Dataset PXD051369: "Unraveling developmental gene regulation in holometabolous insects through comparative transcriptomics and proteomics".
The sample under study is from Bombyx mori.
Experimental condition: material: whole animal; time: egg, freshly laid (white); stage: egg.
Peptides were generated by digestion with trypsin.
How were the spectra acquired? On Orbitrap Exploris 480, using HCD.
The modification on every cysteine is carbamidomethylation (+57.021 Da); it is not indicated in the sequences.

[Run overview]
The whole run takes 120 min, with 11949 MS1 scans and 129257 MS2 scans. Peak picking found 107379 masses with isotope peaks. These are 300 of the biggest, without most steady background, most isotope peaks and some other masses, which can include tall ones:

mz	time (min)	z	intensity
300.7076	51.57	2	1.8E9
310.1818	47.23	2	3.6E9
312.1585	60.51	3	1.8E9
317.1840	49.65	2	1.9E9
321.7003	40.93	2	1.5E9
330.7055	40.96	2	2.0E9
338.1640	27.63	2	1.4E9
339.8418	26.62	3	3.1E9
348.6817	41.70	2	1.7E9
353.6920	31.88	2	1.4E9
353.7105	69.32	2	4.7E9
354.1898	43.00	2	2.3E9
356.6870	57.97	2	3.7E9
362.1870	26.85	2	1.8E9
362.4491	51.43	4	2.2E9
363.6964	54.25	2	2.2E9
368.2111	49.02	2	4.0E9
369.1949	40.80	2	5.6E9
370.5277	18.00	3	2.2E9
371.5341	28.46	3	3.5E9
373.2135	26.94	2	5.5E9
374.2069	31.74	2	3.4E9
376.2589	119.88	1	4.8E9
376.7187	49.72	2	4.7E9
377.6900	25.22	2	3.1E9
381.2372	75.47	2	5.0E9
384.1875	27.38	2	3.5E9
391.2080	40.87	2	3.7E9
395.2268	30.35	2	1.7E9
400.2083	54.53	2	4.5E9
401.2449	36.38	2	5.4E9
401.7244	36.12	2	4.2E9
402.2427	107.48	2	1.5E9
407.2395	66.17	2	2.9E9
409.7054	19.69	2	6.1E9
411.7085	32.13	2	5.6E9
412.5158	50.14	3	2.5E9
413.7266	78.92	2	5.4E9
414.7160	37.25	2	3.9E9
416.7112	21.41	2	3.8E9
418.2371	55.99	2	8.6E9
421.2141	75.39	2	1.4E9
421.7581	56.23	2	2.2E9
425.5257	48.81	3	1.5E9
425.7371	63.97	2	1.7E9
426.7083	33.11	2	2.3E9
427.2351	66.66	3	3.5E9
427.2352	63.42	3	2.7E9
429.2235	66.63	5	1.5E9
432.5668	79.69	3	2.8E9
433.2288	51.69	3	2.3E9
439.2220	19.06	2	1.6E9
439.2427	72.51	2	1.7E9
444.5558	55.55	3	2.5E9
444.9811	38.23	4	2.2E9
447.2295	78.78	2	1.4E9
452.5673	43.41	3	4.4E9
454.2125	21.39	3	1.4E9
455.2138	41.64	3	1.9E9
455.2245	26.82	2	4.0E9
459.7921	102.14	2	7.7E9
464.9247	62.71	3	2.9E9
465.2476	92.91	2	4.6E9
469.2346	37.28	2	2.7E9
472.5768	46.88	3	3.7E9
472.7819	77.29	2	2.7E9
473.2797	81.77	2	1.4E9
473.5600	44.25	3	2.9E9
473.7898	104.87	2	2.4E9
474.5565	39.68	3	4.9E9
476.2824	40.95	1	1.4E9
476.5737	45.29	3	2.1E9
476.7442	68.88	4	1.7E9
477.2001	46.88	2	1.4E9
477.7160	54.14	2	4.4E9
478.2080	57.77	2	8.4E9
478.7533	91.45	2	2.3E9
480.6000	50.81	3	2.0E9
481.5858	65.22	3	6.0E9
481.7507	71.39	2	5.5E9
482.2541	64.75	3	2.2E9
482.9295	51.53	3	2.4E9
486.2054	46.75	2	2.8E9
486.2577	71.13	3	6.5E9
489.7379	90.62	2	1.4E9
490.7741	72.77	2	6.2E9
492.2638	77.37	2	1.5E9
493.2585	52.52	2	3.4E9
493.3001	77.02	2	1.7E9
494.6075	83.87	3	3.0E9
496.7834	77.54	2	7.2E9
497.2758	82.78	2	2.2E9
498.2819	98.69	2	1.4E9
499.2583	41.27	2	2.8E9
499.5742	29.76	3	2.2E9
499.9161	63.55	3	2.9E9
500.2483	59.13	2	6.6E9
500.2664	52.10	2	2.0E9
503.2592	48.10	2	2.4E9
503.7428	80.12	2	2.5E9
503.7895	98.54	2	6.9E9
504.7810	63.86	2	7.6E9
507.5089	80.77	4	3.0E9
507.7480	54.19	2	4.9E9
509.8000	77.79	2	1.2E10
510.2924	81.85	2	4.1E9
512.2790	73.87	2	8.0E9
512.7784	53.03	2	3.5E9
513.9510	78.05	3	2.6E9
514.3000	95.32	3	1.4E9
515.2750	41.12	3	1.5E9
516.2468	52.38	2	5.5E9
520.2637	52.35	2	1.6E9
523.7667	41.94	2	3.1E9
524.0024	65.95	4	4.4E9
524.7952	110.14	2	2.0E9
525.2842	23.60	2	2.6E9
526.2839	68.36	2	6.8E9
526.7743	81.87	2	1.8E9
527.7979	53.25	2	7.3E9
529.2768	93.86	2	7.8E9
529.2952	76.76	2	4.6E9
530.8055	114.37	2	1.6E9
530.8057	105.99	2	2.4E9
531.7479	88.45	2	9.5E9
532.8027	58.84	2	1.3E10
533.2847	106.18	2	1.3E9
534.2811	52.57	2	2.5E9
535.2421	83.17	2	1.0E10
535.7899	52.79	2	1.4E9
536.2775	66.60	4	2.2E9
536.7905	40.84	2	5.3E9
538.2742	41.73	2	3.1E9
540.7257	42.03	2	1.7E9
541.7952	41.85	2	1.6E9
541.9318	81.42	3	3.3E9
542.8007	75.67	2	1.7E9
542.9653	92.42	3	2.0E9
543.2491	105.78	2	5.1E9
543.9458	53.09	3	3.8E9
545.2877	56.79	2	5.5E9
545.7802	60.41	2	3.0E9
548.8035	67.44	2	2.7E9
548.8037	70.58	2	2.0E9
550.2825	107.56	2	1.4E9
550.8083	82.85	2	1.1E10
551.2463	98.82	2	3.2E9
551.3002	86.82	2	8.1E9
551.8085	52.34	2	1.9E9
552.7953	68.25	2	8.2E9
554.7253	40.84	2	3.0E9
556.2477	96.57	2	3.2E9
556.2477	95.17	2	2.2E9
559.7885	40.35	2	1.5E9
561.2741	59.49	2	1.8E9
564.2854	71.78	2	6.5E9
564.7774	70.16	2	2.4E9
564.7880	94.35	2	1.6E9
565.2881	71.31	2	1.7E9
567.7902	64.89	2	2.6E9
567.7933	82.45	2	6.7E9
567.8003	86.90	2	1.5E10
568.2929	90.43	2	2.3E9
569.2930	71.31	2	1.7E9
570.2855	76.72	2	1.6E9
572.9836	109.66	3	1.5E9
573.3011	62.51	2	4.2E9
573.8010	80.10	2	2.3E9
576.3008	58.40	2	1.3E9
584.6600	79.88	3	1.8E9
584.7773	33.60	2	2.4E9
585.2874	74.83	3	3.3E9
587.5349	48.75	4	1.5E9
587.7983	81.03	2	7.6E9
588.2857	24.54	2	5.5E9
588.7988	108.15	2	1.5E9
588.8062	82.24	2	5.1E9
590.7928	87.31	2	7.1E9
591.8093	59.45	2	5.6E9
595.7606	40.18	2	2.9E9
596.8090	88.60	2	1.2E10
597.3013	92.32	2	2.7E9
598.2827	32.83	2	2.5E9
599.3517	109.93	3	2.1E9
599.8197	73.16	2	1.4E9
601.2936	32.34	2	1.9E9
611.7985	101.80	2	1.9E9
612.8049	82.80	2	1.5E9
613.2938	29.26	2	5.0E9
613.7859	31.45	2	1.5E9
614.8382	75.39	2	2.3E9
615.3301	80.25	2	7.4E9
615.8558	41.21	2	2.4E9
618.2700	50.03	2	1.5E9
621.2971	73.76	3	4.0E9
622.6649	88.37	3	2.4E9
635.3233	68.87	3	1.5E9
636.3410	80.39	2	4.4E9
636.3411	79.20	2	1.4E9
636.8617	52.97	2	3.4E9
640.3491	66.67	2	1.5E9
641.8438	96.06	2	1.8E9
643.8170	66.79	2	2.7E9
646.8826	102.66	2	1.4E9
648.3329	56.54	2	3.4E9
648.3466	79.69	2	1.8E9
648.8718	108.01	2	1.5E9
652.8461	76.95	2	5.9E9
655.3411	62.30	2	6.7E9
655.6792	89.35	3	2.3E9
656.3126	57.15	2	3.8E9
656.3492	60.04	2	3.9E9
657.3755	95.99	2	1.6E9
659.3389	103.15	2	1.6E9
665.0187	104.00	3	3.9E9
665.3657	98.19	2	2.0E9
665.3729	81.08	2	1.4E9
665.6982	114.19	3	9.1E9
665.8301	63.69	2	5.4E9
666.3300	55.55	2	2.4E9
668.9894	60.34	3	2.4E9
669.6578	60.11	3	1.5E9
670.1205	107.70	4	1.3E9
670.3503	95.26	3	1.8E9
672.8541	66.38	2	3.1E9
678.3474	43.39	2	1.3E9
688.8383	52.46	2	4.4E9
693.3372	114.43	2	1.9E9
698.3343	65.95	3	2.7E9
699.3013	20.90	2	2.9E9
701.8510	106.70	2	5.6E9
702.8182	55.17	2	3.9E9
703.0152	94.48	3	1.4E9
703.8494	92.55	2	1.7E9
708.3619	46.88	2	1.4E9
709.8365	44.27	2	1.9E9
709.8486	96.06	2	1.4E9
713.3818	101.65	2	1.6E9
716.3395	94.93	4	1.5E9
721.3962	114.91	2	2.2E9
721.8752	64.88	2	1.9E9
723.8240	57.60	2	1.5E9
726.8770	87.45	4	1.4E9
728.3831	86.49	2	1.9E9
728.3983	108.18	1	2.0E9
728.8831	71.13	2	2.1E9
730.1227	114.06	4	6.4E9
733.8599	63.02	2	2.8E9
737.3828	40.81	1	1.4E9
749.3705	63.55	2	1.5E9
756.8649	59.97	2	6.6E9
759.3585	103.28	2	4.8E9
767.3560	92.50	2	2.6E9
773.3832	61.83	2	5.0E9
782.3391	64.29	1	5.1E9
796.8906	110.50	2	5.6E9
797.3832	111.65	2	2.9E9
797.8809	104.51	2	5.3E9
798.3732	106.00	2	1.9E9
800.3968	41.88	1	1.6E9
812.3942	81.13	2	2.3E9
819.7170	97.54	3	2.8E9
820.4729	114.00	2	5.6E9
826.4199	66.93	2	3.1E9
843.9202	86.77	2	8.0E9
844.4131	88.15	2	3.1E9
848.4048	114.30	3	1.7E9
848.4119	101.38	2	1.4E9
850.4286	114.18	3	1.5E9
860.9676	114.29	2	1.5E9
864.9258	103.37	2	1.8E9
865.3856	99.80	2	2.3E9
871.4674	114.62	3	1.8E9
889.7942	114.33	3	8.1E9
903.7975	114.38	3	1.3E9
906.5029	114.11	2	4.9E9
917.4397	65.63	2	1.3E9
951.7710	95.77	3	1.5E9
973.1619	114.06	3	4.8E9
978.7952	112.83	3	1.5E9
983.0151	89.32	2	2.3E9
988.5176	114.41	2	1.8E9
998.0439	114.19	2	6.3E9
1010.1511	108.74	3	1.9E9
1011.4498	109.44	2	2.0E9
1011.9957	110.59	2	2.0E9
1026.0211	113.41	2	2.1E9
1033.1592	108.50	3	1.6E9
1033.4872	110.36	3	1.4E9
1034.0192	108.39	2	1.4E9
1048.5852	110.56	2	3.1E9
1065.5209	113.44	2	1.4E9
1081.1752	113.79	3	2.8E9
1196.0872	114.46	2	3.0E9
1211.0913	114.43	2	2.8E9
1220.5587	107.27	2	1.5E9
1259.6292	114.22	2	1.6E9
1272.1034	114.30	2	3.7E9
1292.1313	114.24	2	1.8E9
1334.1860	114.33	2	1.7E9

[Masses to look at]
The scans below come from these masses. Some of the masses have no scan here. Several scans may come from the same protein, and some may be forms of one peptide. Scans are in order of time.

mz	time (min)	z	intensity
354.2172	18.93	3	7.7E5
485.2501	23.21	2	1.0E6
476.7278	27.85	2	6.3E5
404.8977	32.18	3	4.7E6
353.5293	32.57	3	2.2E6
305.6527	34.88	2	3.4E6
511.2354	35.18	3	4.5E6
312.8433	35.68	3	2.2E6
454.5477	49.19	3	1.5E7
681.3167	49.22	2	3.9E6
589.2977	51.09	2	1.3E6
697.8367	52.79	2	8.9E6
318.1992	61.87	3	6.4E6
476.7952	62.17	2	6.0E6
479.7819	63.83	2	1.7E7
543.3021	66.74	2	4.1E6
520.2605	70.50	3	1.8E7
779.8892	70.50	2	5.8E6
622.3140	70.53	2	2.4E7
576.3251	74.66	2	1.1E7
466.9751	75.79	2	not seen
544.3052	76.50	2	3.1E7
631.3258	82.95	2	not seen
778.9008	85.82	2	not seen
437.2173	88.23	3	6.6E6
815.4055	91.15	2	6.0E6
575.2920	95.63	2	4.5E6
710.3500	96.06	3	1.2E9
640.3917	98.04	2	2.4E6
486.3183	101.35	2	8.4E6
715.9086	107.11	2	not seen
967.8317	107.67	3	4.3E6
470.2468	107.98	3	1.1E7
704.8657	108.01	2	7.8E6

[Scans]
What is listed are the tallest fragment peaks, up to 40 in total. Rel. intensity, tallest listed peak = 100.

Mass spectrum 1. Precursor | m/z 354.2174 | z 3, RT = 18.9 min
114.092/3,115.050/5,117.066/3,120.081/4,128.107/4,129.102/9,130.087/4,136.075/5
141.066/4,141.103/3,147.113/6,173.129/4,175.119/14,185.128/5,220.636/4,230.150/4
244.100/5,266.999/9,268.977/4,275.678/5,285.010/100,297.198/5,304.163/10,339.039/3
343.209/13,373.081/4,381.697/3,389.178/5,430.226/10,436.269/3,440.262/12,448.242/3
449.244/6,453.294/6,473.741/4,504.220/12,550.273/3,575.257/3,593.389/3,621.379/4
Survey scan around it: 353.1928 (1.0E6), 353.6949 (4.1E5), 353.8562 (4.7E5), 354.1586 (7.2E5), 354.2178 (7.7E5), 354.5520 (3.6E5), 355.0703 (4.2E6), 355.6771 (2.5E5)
Peptide call: KRPAPAPPAR - 99%
From: TRAF-type domain-containing protein (A0A8R2AUX7)
Matched peaks:
* 175.119 = y1
* 343.209 = y3
* 440.262 = y4
* 220.636 = y4^2+
* 453.294 = b4
* 275.678 = b5^2+
* 621.379 = b6
* 436.269 = b4-NH3
* 593.389 = a6

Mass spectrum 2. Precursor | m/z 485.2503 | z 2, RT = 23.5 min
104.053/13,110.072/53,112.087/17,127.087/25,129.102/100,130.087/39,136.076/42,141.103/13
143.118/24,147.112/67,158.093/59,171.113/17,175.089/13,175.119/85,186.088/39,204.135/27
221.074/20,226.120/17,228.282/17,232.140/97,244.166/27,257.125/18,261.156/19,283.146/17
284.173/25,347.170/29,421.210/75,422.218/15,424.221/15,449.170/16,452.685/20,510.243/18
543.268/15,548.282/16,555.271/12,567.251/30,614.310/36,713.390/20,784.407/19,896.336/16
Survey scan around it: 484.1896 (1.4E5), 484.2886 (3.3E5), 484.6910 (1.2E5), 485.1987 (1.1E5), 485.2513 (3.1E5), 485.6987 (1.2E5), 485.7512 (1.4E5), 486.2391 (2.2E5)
Peptide call: NAAVAMHAGK - 99%
From: Kelch-like protein diablo (A0A8R2R9U7)
Matched peaks:
* 147.112 = y1
* 204.135 = y2
* 543.268 = y5
* 614.310 = y6
* 713.390 = y7
* 784.407 = y8
* 186.088 = b2
* 257.125 = b3
* 129.102 = y1-H2O
* 130.087 = y1-NH3
* 158.093 = a2
* 104.053 = immonium M
* 110.072 = immonium H

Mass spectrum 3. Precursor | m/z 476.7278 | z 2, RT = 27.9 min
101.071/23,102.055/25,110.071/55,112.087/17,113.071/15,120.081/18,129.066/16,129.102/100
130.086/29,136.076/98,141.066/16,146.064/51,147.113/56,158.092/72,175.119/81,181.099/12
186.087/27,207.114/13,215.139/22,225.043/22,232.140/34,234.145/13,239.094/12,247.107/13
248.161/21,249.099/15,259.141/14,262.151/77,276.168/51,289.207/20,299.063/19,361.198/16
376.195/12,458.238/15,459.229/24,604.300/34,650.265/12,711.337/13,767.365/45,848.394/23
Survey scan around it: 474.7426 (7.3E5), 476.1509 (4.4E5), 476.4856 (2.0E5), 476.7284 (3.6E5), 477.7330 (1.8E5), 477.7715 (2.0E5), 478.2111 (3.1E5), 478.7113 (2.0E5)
Peptide call: NAYQVDSR - 95%
From: Hemolin (A0A8R2R804)
Matched peaks:
* 175.119 = y1
* 262.151 = y2
* 604.300 = y5
* 767.365 = y6
* 186.087 = b2
* 458.238 = y4-H2O
* 158.092 = a2
* 101.071 = immonium Q
* 112.087 = immonium R-NH3
* 136.076 = immonium Y

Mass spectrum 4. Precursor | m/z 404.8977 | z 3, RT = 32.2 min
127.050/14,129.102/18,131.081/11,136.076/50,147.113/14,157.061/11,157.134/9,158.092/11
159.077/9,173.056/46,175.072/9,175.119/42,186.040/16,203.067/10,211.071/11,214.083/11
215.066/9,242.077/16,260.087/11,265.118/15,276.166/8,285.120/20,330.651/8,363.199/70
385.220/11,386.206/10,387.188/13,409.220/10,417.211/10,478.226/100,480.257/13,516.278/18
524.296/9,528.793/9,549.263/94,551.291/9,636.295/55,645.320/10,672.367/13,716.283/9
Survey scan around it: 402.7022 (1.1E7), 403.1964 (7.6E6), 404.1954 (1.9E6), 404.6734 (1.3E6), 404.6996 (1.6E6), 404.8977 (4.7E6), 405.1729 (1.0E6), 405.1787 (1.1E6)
Peptide call: RLDRPAESLR - 90%
From: Hemolin (A0A8R2R804)
Matched peaks:
* 175.119 = y1
* 672.367 = y6
* 528.793 = y9^2+
* 385.220 = b3
* 158.092 = y1-NH3
* 524.296 = b4-NH3

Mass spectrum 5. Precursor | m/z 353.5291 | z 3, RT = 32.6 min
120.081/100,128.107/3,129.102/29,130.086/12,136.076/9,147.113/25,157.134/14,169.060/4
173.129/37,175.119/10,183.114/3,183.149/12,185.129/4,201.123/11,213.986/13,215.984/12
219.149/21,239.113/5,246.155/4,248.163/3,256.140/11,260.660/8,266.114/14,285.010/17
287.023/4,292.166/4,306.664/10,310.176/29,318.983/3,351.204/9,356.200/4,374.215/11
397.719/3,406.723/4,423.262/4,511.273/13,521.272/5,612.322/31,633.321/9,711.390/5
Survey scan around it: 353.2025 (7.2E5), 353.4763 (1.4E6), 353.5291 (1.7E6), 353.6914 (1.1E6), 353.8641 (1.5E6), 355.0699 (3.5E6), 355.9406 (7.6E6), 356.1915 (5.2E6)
Peptide call: FVTVTHQAR - 99%
From: Hemolin (A0A8R2R804)
Matched peaks:
* 175.119 = y1
* 246.155 = y2
* 374.215 = y3
* 511.273 = y4
* 256.140 = y4^2+
* 612.322 = y5
* 306.664 = y5^2+
* 711.390 = y6
* 356.200 = y6^2+
* 406.723 = y7^2+
* 397.719 = y7-H2O^2+
* 219.149 = a2
* 173.129 = internal VT-CO
* 183.114 = internal VT-H2O
* 201.123 = internal VT
* 239.113 = internal TH
* 120.081 = immonium F

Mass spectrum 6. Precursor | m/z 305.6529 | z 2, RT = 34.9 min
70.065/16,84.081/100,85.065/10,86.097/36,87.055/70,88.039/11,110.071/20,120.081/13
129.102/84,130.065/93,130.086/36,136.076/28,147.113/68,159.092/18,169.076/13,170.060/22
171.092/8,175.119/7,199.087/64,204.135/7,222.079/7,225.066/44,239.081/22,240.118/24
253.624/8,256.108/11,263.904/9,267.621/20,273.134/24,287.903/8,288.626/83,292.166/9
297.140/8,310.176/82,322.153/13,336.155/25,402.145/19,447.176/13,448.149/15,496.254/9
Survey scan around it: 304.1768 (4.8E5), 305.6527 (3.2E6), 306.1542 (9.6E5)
Peptide call: no peptide assigned

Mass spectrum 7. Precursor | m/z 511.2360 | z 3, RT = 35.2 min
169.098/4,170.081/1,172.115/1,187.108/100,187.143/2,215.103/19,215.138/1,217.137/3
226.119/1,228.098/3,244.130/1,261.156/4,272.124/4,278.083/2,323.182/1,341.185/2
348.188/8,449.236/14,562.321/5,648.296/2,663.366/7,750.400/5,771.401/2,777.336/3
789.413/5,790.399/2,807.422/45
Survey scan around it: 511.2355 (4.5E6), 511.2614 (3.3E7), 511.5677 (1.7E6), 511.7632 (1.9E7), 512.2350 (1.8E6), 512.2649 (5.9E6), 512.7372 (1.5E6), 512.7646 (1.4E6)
Peptide call: no reliable match
Some peaks fit a peptide that may have been co-isolated: DVGSTITSNK [z=2] - b2 215.103, y2 261.156, b3 272.124, y3 348.188, y4 449.236, y5 562.321, y6 663.366, y7 750.400, y8 807.422

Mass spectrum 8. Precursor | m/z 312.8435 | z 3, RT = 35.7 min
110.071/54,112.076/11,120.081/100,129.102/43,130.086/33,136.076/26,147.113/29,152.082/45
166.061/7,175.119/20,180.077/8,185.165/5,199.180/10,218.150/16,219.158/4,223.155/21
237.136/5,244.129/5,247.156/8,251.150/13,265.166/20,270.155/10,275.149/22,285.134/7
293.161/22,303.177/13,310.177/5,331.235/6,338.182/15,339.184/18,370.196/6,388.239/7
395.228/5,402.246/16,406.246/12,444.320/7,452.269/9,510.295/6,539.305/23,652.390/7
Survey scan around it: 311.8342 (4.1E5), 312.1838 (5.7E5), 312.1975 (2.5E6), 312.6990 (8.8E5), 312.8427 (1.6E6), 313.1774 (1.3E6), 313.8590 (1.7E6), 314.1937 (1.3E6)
Peptide call: FHIHVQR - 99%
From: Trafficking protein particle complex subunit 6B (733029, Q1HPK2)
Matched peaks:
* 175.119 = y1
* 303.177 = y2
* 402.246 = y3
* 539.305 = y4
* 270.155 = y4^2+
* 652.390 = y5
* 395.228 = y6^2+
* 285.134 = b2
* 110.071 = immonium H
* 120.081 = immonium F

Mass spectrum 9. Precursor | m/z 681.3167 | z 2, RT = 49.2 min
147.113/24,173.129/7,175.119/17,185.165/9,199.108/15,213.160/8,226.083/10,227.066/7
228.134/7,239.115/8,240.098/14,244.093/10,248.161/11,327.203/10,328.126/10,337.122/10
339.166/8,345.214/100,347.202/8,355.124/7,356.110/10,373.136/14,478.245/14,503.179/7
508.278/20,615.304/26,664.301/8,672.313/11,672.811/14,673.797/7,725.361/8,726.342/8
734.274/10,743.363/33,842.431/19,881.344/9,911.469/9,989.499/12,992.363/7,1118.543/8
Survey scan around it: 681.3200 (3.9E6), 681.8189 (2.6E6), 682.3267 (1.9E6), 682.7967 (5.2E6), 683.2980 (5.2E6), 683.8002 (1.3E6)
Peptide call: QDEFVQHMTAR - 99%
From: V-type proton ATPase subunit H (733031, Q1HPJ9)
Matched peaks:
* 175.119 = y1
* 347.202 = y3
* 478.245 = y4
* 615.304 = y5
* 743.363 = y6
* 842.431 = y7
* 989.499 = y8
* 1118.543 = y9
* 244.093 = b2
* 373.136 = b3
* 726.342 = y6-NH3
* 226.083 = b2-H2O
* 227.066 = b2-NH3
* 355.124 = b3-H2O
* 356.110 = b3-NH3
* 503.179 = b4-NH3
* 672.313 = precursor-H2O^2+
* 672.811 = precursor-NH3^2+
* 228.134 = internal VQ

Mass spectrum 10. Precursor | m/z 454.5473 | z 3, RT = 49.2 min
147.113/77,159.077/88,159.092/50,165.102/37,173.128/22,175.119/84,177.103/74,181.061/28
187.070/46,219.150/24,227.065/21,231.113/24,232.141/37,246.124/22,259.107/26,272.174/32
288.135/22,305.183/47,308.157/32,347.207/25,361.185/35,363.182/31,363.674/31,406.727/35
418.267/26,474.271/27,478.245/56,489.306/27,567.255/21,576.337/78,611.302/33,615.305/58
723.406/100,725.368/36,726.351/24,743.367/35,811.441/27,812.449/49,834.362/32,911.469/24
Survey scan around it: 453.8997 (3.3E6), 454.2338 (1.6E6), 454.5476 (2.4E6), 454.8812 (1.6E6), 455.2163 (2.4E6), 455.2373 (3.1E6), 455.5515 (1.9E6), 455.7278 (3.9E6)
The same neutral mass as scan 9, in a different charge state and at about the same time. The peaks in common include scan 9's y1, y3, y4, y5 and y6.
Peptide call: QDEFVQHMTAR - 99%
From: V-type proton ATPase subunit H (733031, Q1HPJ9)
Matched peaks:
* 175.119 = y1
* 347.207 = y3
* 478.245 = y4
* 615.305 = y5
* 308.157 = y5^2+
* 743.367 = y6
* 165.102 = y3-H2O^2+
* 231.113 = y4-NH3^2+
* 363.182 = y6-H2O^2+
* 363.674 = y6-NH3^2+
* 227.065 = b2-NH3

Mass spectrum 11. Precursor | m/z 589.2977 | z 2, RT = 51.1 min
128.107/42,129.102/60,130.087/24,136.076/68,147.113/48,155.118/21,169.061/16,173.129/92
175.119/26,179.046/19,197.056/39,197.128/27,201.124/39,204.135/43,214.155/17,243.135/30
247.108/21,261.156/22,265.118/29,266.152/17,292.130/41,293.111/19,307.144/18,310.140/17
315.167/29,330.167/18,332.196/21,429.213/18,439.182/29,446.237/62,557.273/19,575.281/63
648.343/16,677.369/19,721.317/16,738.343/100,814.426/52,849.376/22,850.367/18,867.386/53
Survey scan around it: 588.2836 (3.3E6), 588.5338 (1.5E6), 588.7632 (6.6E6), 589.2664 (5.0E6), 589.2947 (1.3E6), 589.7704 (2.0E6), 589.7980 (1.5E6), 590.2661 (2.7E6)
Peptide call: VSENVEVICK at M+1 - 40% / VSEN(+0.98)VEVICK - 10%
From: Hemolin (A0A8R2R804), if the peptide is right
Matched peaks, taking the likeliest candidate:
* 147.113 = y1
* 307.144 = y2
* 648.343 = y5
* 129.102 = y1-H2O
* 130.087 = y1-NH3

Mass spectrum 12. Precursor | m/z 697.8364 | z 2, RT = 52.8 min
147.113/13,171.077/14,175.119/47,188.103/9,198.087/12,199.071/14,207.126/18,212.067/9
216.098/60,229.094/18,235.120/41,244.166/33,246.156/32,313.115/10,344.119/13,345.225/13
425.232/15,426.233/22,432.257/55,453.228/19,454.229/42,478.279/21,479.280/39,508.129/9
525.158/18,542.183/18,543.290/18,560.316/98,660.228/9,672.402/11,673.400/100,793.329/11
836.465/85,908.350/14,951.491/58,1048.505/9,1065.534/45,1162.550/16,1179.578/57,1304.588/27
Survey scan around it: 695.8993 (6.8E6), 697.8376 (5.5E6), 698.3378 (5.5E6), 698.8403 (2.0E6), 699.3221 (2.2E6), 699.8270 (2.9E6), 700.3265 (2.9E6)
Peptide call: TNNNDYIQSVAR - 99%
From: V-type proton ATPase subunit H (733031, Q1HPJ9)
Matched peaks:
* 175.119 = y1
* 246.156 = y2
* 345.225 = y3
* 432.257 = y4
* 560.316 = y5
* 673.400 = y6
* 836.465 = y7
* 951.491 = y8
* 1065.534 = y9
* 1179.578 = y10
* 216.098 = b2
* 543.290 = y5-NH3
* 1048.505 = y9-NH3
* 1162.550 = y10-NH3
* 198.087 = b2-H2O
* 199.071 = b2-NH3
* 313.115 = b3-NH3
* 542.183 = b5-NH3
* 188.103 = a2
* 229.094 = internal NN
* 344.119 = internal NND

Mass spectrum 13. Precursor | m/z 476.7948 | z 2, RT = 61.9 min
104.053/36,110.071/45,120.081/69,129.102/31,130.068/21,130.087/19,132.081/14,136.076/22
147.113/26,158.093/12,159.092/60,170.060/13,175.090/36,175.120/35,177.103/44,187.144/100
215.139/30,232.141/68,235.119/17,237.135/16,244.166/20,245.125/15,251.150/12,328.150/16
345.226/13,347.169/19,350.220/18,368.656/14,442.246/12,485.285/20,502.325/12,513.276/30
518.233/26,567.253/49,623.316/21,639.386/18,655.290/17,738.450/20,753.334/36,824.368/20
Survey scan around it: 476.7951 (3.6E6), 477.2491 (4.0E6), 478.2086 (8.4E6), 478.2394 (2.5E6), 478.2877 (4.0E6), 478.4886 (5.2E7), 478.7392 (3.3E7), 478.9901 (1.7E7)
Peptide call: TLVHLLEK - 99%
From: V-type proton ATPase subunit H (733031, Q1HPJ9)
Matched peaks:
* 147.113 = y1
* 502.325 = y4
* 639.386 = y5
* 738.450 = y6
* 215.139 = b2
* 129.102 = y1-H2O
* 130.087 = y1-NH3
* 187.144 = a2
* 350.220 = internal LVH
* 110.071 = immonium H

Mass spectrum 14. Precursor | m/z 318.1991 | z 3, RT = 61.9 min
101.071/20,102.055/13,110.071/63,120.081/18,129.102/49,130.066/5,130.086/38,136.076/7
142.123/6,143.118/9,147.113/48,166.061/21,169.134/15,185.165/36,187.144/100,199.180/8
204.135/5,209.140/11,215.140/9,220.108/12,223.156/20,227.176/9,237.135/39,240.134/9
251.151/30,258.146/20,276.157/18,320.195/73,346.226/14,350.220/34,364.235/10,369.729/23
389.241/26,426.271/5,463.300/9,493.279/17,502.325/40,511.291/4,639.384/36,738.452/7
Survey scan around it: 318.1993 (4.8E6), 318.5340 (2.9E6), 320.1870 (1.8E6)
The same neutral mass as scan 13, in a different charge state and at about the same time. The peaks in common include scan 13's b2, y1, y4, y5 and y6.
Peptide call: TLVHLLEK - 99%
From: V-type proton ATPase subunit H (733031, Q1HPJ9)
Matched peaks:
* 147.113 = y1
* 276.157 = y2
* 389.241 = y3
* 502.325 = y4
* 639.384 = y5
* 320.195 = y5^2+
* 738.452 = y6
* 369.729 = y6^2+
* 426.271 = y7^2+
* 215.140 = b2
* 129.102 = y1-H2O
* 130.086 = y1-NH3
* 258.146 = y2-H2O
* 187.144 = a2
* 199.180 = internal LL-CO
* 209.140 = internal VH-CO
* 223.156 = internal HL-CO
* 227.176 = internal LL
* 237.135 = internal VH
* 251.151 = internal HL
* 350.220 = internal LVH
* 364.235 = internal HLL
* 463.300 = internal LVHL
* 493.279 = internal HLLE
* 102.055 = immonium E
* 110.071 = immonium H

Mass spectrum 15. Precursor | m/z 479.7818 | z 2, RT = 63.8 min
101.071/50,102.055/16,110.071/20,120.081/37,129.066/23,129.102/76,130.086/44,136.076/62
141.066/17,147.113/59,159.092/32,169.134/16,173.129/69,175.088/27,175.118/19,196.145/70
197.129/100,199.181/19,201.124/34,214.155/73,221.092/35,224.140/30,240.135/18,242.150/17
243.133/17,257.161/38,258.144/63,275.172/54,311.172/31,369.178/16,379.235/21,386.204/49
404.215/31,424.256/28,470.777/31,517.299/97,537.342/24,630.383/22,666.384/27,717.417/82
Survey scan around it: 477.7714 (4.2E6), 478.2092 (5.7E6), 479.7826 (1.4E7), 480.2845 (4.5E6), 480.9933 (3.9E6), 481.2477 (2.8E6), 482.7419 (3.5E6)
Peptide call: QLSILEQK - 99%
From: V-type proton ATPase subunit H (733031, Q1HPJ9)
Matched peaks:
* 147.113 = y1
* 275.172 = y2
* 404.215 = y3
* 517.299 = y4
* 630.383 = y5
* 717.417 = y6
* 242.150 = b2
* 129.102 = y1-H2O
* 130.086 = y1-NH3
* 257.161 = y2-H2O
* 258.144 = y2-NH3
* 386.204 = y3-H2O
* 224.140 = b2-H2O
* 311.172 = b3-H2O
* 424.256 = b4-H2O
* 537.342 = b5-H2O
* 666.384 = b6-H2O
* 101.071 = a1
* 214.155 = a2
* 470.777 = precursor-H2O^2+
* 173.129 = internal LS-CO
* 201.124 = internal LS
* 243.133 = internal LE
* 102.055 = immonium E

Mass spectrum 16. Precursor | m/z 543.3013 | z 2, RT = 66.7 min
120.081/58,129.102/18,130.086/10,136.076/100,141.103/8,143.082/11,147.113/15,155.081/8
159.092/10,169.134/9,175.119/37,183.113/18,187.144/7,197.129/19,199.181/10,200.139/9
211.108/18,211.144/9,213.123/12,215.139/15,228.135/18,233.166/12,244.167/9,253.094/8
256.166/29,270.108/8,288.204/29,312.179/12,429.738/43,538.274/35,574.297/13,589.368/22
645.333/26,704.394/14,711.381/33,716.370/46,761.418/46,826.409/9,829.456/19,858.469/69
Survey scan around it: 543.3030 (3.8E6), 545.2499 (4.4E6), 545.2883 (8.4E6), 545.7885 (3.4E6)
Peptide call: LNPGDSLTLR - 99%
From: Hemolin (A0A8R2R804)
Matched peaks:
* 175.119 = y1
* 288.204 = y2
* 589.368 = y5
* 704.394 = y6
* 761.418 = y7
* 858.469 = y8
* 429.738 = y8^2+
* 228.135 = b2
* 211.108 = b2-NH3
* 200.139 = a2
* 270.108 = internal PGD
Looks chimeric with: AALLAAGNDLR [z=2] - b2 143.082, b3 256.166, y5 574.297, y6 645.333, y7 716.370, y8 829.456

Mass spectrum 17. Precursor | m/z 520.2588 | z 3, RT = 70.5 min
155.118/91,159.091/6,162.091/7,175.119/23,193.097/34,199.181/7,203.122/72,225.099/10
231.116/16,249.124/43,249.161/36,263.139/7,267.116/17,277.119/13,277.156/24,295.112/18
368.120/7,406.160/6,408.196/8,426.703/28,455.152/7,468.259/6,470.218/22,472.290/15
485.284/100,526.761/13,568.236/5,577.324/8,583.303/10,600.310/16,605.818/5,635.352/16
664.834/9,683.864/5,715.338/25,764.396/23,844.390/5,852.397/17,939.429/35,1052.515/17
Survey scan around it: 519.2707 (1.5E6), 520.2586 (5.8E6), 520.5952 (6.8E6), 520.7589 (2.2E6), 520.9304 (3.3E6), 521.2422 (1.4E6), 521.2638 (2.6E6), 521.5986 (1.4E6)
Peptide call: VMYLLSHDDPNVR - 99%
From: V-type proton ATPase subunit H (733031, Q1HPJ9)
Matched peaks:
* 175.119 = y1
* 485.284 = y4
* 600.310 = y5
* 715.338 = y6
* 852.397 = y7
* 426.703 = y7^2+
* 939.429 = y8
* 470.218 = y8^2+
* 1052.515 = y9
* 526.761 = y9^2+
* 583.303 = y10^2+
* 664.834 = y11^2+
* 231.116 = b2
* 468.259 = y4-NH3
* 203.122 = a2
* 225.099 = internal SH
* 249.161 = internal YL-CO
* 267.116 = internal MY-CO
* 277.156 = internal YL
* 295.112 = internal MY
* 368.120 = internal HDD
* 408.196 = internal MYL
* 455.152 = internal SHDD

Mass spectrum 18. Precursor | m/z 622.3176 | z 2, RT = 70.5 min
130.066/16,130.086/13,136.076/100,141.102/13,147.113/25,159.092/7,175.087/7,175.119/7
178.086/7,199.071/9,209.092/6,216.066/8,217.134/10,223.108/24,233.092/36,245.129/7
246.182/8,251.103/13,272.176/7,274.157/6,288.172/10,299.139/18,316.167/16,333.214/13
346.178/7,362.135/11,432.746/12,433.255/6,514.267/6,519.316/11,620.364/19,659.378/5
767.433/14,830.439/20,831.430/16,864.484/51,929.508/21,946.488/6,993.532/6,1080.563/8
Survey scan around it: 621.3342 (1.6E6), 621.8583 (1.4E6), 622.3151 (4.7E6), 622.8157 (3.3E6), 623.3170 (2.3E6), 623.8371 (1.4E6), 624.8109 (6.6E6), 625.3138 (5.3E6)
Peptide call: YSEPFTSVSVK - 90%
From: V-type proton ATPase 16 kDa proteolipid subunit c (692859, Q2F630)
Matched peaks:
* 147.113 = y1
* 246.182 = y2
* 333.214 = y3
* 519.316 = y5
* 620.364 = y6
* 767.433 = y7
* 864.484 = y8
* 432.746 = y8^2+
* 993.532 = y9
* 1080.563 = y10
* 251.103 = b2
* 130.086 = y1-NH3
* 233.092 = b2-H2O
* 362.135 = b3-H2O
* 223.108 = a2
* 217.134 = internal PF-CO
* 245.129 = internal PF
* 346.178 = internal PFT
* 136.076 = immonium Y

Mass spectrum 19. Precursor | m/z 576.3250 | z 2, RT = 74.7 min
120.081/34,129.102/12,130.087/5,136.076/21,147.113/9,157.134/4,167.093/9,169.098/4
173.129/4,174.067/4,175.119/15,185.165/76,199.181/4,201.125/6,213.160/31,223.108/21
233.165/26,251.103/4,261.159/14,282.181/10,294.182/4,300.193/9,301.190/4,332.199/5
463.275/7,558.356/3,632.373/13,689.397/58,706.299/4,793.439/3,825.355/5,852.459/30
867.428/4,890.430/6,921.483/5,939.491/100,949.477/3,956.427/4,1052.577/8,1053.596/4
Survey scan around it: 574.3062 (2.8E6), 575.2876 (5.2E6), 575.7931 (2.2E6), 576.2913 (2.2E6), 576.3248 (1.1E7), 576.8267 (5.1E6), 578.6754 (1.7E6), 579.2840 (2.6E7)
Peptide call: VLSYGGSLSIR - 99%
From: Hemolin (A0A8R2R804)
Matched peaks:
* 175.119 = y1
* 632.373 = y6
* 689.397 = y7
* 852.459 = y8
* 939.491 = y9
* 1052.577 = y10
* 213.160 = b2
* 300.193 = b3
* 921.483 = y9-H2O
* 282.181 = b3-H2O
* 185.165 = a2
* 173.129 = internal LS-CO
* 201.125 = internal LS
* 223.108 = internal SY-CO
* 251.103 = internal SY
* 136.076 = immonium Y

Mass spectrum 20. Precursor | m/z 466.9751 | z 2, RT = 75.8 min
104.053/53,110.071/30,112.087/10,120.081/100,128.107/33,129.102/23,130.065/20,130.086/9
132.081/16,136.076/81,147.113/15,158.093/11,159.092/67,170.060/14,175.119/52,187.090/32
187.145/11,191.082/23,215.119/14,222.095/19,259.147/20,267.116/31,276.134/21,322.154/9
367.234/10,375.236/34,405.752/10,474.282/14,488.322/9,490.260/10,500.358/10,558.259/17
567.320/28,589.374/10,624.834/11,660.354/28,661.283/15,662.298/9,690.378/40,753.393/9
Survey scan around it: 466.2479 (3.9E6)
Peptide call: no confident match

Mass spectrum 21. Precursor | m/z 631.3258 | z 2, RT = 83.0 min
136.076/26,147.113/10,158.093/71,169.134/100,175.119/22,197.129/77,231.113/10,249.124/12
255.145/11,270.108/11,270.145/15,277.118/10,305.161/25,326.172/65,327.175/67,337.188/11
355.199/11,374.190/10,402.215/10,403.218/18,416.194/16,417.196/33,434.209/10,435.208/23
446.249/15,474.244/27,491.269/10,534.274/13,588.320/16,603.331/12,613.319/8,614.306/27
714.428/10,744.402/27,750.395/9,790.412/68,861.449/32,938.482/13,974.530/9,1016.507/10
Peptide call: EGTIAPIFEER - 90%
From: Putative alpha-L-fucosidase (BmFucA, A0A8D5Y487)
Matched peaks:
* 175.119 = y1
* 790.412 = y6
* 861.449 = y7
* 974.530 = y8
* 158.093 = y1-NH3
* 270.108 = b3-H2O

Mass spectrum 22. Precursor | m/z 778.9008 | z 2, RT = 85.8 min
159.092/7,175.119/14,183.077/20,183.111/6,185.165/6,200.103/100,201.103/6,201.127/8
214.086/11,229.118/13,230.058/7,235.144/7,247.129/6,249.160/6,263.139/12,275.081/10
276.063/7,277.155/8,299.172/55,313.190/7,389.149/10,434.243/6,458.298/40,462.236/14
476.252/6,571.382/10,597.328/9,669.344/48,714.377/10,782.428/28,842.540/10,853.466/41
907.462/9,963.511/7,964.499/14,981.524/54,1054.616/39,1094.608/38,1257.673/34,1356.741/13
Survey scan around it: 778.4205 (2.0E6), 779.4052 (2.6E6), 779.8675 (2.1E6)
Peptide call: IDCNPDGTILPTIK - 90%
From: Hemolin (A0A8R2R804)
Matched peaks:
* 458.298 = y4
* 571.382 = y5
* 842.540 = y8
* 1054.616 = y10
* 229.118 = b2
* 389.149 = b3
* 201.127 = a2

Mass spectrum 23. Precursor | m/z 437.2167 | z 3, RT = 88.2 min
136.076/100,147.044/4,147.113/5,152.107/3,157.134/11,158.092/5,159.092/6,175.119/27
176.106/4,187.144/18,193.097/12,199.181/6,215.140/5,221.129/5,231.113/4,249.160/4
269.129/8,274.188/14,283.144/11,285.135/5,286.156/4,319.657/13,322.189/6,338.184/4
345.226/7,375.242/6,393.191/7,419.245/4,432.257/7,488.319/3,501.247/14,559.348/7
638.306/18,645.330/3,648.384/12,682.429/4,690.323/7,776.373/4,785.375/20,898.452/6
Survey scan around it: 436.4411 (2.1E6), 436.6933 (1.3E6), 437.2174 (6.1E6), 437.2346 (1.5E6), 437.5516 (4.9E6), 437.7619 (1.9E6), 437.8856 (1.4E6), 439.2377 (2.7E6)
Peptide call: YFTLFHYYR - 99%
From: Hemolin (A0A8R2R804)
Matched peaks:
* 175.119 = y1
* 338.184 = y2
* 501.247 = y3
* 638.306 = y4
* 319.657 = y4^2+
* 785.375 = y5
* 393.191 = y5^2+
* 898.452 = y6
* 158.092 = y1-NH3
* 283.144 = a2
* 187.144 = internal TL-CO
* 215.140 = internal TL
* 285.135 = internal FH
* 136.076 = immonium Y

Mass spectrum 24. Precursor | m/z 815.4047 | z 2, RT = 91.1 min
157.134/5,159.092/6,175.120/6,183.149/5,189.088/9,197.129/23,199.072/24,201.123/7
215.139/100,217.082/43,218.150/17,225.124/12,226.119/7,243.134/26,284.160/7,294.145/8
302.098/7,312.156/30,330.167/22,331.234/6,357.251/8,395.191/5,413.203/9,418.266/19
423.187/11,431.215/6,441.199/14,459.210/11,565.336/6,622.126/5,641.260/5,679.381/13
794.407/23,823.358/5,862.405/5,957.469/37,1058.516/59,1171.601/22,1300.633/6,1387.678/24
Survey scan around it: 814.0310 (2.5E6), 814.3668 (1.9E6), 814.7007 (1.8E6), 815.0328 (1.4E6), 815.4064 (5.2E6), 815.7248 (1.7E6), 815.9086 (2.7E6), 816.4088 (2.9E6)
Peptide call: EISELTYDNFSIAK - 99%
From: Acylphosphatase (A0A8R2R520)
Matched peaks:
* 218.150 = y2
* 331.234 = y3
* 418.266 = y4
* 565.336 = y5
* 679.381 = y6
* 794.407 = y7
* 957.469 = y8
* 1058.516 = y9
* 1171.601 = y10
* 1300.633 = y11
* 1387.678 = y12
* 243.134 = b2
* 330.167 = b3
* 459.210 = b4
* 201.123 = y2-NH3
* 225.124 = b2-H2O
* 312.156 = b3-H2O
* 441.199 = b4-H2O
* 215.139 = a2
* 431.215 = a4
* 189.088 = internal SE-CO
* 199.072 = internal SE-H2O
* 217.082 = internal SE

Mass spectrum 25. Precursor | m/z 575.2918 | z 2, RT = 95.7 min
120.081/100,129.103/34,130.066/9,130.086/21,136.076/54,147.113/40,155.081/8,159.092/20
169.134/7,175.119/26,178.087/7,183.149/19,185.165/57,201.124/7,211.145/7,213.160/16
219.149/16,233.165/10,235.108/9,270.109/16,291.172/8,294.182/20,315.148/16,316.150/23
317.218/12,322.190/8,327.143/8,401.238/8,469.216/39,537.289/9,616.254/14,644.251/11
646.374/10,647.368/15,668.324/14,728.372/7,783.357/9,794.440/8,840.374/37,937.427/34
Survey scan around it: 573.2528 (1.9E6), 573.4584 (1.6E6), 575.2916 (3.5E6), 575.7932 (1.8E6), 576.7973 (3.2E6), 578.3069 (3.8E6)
Peptide call: IVPGDMGWFK - 99%
From: Hemolin (A0A8R2R804)
Matched peaks:
* 147.113 = y1
* 294.182 = y2
* 537.289 = y4
* 668.324 = y5
* 783.357 = y6
* 840.374 = y7
* 937.427 = y8
* 469.216 = y8^2+
* 213.160 = b2
* 129.103 = y1-H2O
* 130.086 = y1-NH3
* 185.165 = a2
* 155.081 = internal PG
* 270.109 = internal PGD
* 644.251 = internal PGDMGW
* 120.081 = immonium F
* 159.092 = immonium W

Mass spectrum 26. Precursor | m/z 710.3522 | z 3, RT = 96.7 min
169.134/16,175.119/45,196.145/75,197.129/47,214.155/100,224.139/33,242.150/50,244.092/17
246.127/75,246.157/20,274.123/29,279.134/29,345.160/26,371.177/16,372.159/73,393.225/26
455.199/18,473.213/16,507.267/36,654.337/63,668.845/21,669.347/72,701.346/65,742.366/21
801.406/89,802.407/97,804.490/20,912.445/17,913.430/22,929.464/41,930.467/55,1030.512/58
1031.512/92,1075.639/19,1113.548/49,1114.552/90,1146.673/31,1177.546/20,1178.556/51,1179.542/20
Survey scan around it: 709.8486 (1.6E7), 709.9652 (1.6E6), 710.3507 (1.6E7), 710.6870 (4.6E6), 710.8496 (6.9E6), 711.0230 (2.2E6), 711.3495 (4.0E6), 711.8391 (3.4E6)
Peptide call: LQASVQDLSSFDQYATEVK - 60%
From: V-type proton ATPase subunit H (733031, Q1HPJ9), if the peptide is right
Matched peaks:
* 242.150 = b2
* 742.366 = b7
* 224.139 = b2-H2O
* 214.155 = a2
Looks chimeric with: QIM(+15.99)TQFFNFAR [z=2] - y1 175.119, y2 246.157, y3 393.225, y4 507.267, y5 654.337, y6 801.406, y7 929.464, y8 1030.512, y9 1177.546

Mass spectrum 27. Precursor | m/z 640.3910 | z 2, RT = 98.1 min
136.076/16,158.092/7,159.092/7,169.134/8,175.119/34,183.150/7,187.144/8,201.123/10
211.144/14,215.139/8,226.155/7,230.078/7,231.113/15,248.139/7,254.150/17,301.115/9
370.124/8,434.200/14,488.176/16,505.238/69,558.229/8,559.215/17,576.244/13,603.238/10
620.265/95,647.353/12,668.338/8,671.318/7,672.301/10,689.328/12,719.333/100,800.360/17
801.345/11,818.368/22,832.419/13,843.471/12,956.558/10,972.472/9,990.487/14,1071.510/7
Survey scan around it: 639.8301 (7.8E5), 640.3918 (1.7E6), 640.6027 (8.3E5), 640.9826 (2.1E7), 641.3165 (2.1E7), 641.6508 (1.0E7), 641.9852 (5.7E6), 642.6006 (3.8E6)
Peptide call: LPLLAQDALVAR - 80%
From: Kelch-like protein diablo (A0A8R2R9U7), if the peptide is right
Matched peaks:
* 175.119 = y1
* 843.471 = y8
* 956.558 = y9
* 211.144 = b2
* 158.092 = y1-NH3
* 183.150 = a2

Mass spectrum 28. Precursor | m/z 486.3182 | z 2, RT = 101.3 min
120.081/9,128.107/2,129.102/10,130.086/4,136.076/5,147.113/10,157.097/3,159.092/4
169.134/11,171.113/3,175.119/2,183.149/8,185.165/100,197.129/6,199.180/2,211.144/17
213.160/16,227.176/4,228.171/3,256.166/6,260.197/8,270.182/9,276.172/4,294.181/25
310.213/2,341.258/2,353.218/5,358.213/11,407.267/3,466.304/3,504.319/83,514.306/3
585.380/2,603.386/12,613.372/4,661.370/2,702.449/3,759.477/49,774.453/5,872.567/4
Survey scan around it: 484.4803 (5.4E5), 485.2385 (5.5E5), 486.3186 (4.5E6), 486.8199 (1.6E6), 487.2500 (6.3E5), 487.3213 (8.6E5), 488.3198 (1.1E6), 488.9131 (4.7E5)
Peptide call: VIGVVPLFK - 99%
From: Hemolin (A0A8R2R804)
Matched peaks:
* 147.113 = y1
* 294.181 = y2
* 407.267 = y3
* 504.319 = y4
* 603.386 = y5
* 702.449 = y6
* 759.477 = y7
* 872.567 = y8
* 213.160 = b2
* 270.182 = b3
* 129.102 = y1-H2O
* 130.086 = y1-NH3
* 276.172 = y2-H2O
* 185.165 = a2
* 157.097 = internal GV
* 169.134 = internal VP-CO
* 171.113 = internal IG
* 183.149 = internal PL-CO
* 197.129 = internal VP
* 211.144 = internal PL
* 256.166 = internal GVV
* 310.213 = internal VPL
* 353.218 = internal GVVP
* 358.213 = internal PLF
* 120.081 = immonium F

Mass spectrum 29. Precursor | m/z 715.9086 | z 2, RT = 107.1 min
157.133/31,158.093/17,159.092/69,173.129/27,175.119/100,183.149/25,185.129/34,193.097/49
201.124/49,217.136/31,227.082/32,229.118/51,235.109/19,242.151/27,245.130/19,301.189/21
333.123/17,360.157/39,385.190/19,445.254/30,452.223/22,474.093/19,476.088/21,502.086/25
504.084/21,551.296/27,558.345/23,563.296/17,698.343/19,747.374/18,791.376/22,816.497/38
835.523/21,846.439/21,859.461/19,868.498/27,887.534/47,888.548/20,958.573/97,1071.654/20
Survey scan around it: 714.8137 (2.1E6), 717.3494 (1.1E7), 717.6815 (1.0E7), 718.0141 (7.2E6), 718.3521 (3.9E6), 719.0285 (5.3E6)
Peptide call: IDMIAATSVLQIR - 99%
From: V-type proton ATPase subunit H (733031, Q1HPJ9)
Matched peaks:
* 175.119 = y1
* 816.497 = y7
* 887.534 = y8
* 958.573 = y9
* 1071.654 = y10
* 229.118 = b2
* 360.157 = b3
* 158.093 = y1-NH3
* 201.124 = a2

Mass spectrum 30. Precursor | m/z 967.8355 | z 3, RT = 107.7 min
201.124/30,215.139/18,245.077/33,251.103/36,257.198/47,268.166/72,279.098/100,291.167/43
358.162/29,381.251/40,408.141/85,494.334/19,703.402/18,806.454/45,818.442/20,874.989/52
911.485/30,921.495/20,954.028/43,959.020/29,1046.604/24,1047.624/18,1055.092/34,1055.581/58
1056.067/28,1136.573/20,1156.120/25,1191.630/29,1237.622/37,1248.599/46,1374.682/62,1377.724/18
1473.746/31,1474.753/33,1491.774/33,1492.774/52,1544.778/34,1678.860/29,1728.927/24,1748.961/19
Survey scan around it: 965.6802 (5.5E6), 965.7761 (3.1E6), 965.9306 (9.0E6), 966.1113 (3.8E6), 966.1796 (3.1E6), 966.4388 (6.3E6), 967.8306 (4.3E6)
Peptide call: YDELASNPAVIALAVHTTNDGVLAYQR - 90%
From: Hemolin (A0A8R2R804)
Matched peaks:
* 806.454 = y7
* 1136.573 = y10
* 1237.622 = y11
* 1374.682 = y12
* 1473.746 = y13
* 1544.778 = y14
* 279.098 = b2
* 408.141 = b3
* 251.103 = a2
* 268.166 = internal PAV
* 358.162 = internal DEL
* 381.251 = internal PAVI
* 1474.753 = y13 iso1

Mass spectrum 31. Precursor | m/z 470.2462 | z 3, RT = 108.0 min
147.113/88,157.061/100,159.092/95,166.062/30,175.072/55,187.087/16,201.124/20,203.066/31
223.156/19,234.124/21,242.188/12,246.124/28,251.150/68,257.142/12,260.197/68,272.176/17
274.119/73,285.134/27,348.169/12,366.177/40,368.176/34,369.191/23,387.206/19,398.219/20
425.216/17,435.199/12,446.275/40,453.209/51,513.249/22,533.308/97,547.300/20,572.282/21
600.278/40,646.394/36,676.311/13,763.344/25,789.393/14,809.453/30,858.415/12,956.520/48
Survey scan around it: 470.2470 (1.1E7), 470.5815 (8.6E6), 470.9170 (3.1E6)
Peptide call: SDLHFYLSWLK - 99%
From: V-type proton ATPase subunit H (733031, Q1HPJ9)
Matched peaks:
* 147.113 = y1
* 260.197 = y2
* 446.275 = y3
* 533.308 = y4
* 646.394 = y5
* 809.453 = y6
* 956.520 = y7
* 547.300 = y8^2+
* 203.066 = b2
* 453.209 = b4
* 600.278 = b5
* 763.344 = b6
* 242.188 = y2-H2O
* 435.199 = b4-H2O
* 858.415 = b7-H2O
* 175.072 = a2
* 425.216 = a4
* 572.282 = a5
* 201.124 = internal LS
* 223.156 = internal LH-CO
* 246.124 = internal SW-CO
* 251.150 = internal LH
* 257.142 = internal HF-CO
* 274.119 = internal SW
* 285.134 = internal HF
* 366.177 = internal DLH
* 369.191 = internal LSW-H2O
* 387.206 = internal LSW
* 398.219 = internal LHF
* 513.249 = internal DLHF
* 159.092 = immonium W

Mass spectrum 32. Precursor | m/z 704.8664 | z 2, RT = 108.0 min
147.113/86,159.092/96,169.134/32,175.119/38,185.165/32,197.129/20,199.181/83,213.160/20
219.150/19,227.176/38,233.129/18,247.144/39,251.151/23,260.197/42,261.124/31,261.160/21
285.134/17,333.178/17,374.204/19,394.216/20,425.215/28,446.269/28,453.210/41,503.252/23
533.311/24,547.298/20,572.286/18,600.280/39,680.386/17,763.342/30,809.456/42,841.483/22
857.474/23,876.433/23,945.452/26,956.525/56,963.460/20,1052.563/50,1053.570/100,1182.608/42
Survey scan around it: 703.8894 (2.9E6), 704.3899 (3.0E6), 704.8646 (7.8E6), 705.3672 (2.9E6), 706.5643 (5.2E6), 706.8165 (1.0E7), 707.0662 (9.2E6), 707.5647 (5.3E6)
The same neutral mass as scan 31, in a different charge state and at about the same time. The peaks in common include that scan's b5, b6, y1, y2, y4, y6, y7 and y8^2+.
Peptide call: SDLHFYLSWLK - 99%
From: V-type proton ATPase subunit H (733031, Q1HPJ9)
Matched peaks:
* 147.113 = y1
* 260.197 = y2
* 533.311 = y4
* 809.456 = y6
* 956.525 = y7
* 547.298 = y8^2+
* 453.210 = b4
* 600.280 = b5
* 763.342 = b6
* 876.433 = b7
* 963.460 = b8
* 945.452 = b8-H2O
* 425.215 = a4
* 572.286 = a5
* 251.151 = internal LH
* 285.134 = internal HF
* 159.092 = immonium W

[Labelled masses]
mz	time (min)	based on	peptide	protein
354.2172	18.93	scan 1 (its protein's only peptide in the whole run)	KRPAPAPPAR	TRAF-type domain-containing protein (A0A8R2AUX7) (rests on one peptide)
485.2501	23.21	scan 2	NAAVAMHAGK	Kelch-like protein diablo (A0A8R2R9U7)
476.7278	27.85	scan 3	NAYQVDSR	Hemolin (A0A8R2R804)
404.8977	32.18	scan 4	RLDRPAESLR	Hemolin (A0A8R2R804)
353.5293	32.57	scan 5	FVTVTHQAR	Hemolin (A0A8R2R804)
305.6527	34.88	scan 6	unassigned	-
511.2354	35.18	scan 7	unassigned	-
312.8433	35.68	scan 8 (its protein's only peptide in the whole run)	FHIHVQR	Trafficking protein particle complex subunit 6B (Q1HPK2) (rests on one peptide)
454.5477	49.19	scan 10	QDEFVQHMTAR	V-type proton ATPase subunit H (Q1HPJ9)
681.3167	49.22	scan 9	QDEFVQHMTAR	V-type proton ATPase subunit H (Q1HPJ9)
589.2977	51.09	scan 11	VSENVEVICK at M+1 (only a guess)	Hemolin (A0A8R2R804), if the peptide is right
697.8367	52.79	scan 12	TNNNDYIQSVAR	V-type proton ATPase subunit H (Q1HPJ9)
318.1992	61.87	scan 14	TLVHLLEK	V-type proton ATPase subunit H (Q1HPJ9)
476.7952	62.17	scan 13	TLVHLLEK	V-type proton ATPase subunit H (Q1HPJ9)
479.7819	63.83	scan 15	QLSILEQK	V-type proton ATPase subunit H (Q1HPJ9)
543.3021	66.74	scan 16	LNPGDSLTLR	Hemolin (A0A8R2R804)
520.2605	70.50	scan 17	VMYLLSHDDPNVR	V-type proton ATPase subunit H (Q1HPJ9)
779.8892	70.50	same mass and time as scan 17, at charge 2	VMYLLSHDDPNVR	V-type proton ATPase subunit H (Q1HPJ9)
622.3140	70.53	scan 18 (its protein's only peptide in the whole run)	YSEPFTSVSVK	V-type proton ATPase 16 kDa proteolipid subunit c (Q2F630) (rests on one peptide)
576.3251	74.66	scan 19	VLSYGGSLSIR	Hemolin (A0A8R2R804)
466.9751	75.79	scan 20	unassigned	-
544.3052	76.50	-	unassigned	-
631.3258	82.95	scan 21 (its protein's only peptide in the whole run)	EGTIAPIFEER	BmFucA (rests on one peptide)
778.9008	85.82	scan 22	IDCNPDGTILPTIK	Hemolin (A0A8R2R804)
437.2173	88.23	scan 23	YFTLFHYYR	Hemolin (A0A8R2R804)
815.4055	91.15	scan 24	EISELTYDNFSIAK	Acylphosphatase (A0A8R2R520)
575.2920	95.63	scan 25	IVPGDMGWFK	Hemolin (A0A8R2R804)
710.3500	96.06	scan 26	LQASVQDLSSFDQYATEVK (uncertain)	V-type proton ATPase subunit H (Q1HPJ9), if the peptide is right
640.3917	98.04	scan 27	LPLLAQDALVAR (uncertain)	Kelch-like protein diablo (A0A8R2R9U7), if the peptide is right
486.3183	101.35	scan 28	VIGVVPLFK	Hemolin (A0A8R2R804)
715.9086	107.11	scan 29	IDMIAATSVLQIR	V-type proton ATPase subunit H (Q1HPJ9)
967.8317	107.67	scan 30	YDELASNPAVIALAVHTTNDGVLAYQR	Hemolin (A0A8R2R804)
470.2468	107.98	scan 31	SDLHFYLSWLK	V-type proton ATPase subunit H (Q1HPJ9)
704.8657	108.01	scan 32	SDLHFYLSWLK	V-type proton ATPase subunit H (Q1HPJ9)

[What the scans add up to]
- Scans 3, 4, 5, 16, 19, 22, 23, 25, 28 and 30: 10 peptides of Hemolin (A0A8R2R804). These scans cover residues 1316-1325, 1448-1456, 1483-1492, 1542-1550, 2220-2230, 2732-2745, 3048-3055, 3515-3523, 3884-3893 and 4067-4093 of its 4228 residues. Scan 11 may belong here too.
- Scans 9, 10, 12, 13, 14, 15, 17, 29, 31 and 32: 7 peptides of V-type proton ATPase subunit H (733031, Q1HPJ9). These scans cover residues 21-33, 138-148, 164-174, 179-190, 304-311, 380-387 and 424-436 of its 475 residues. Scan 26 may belong here too.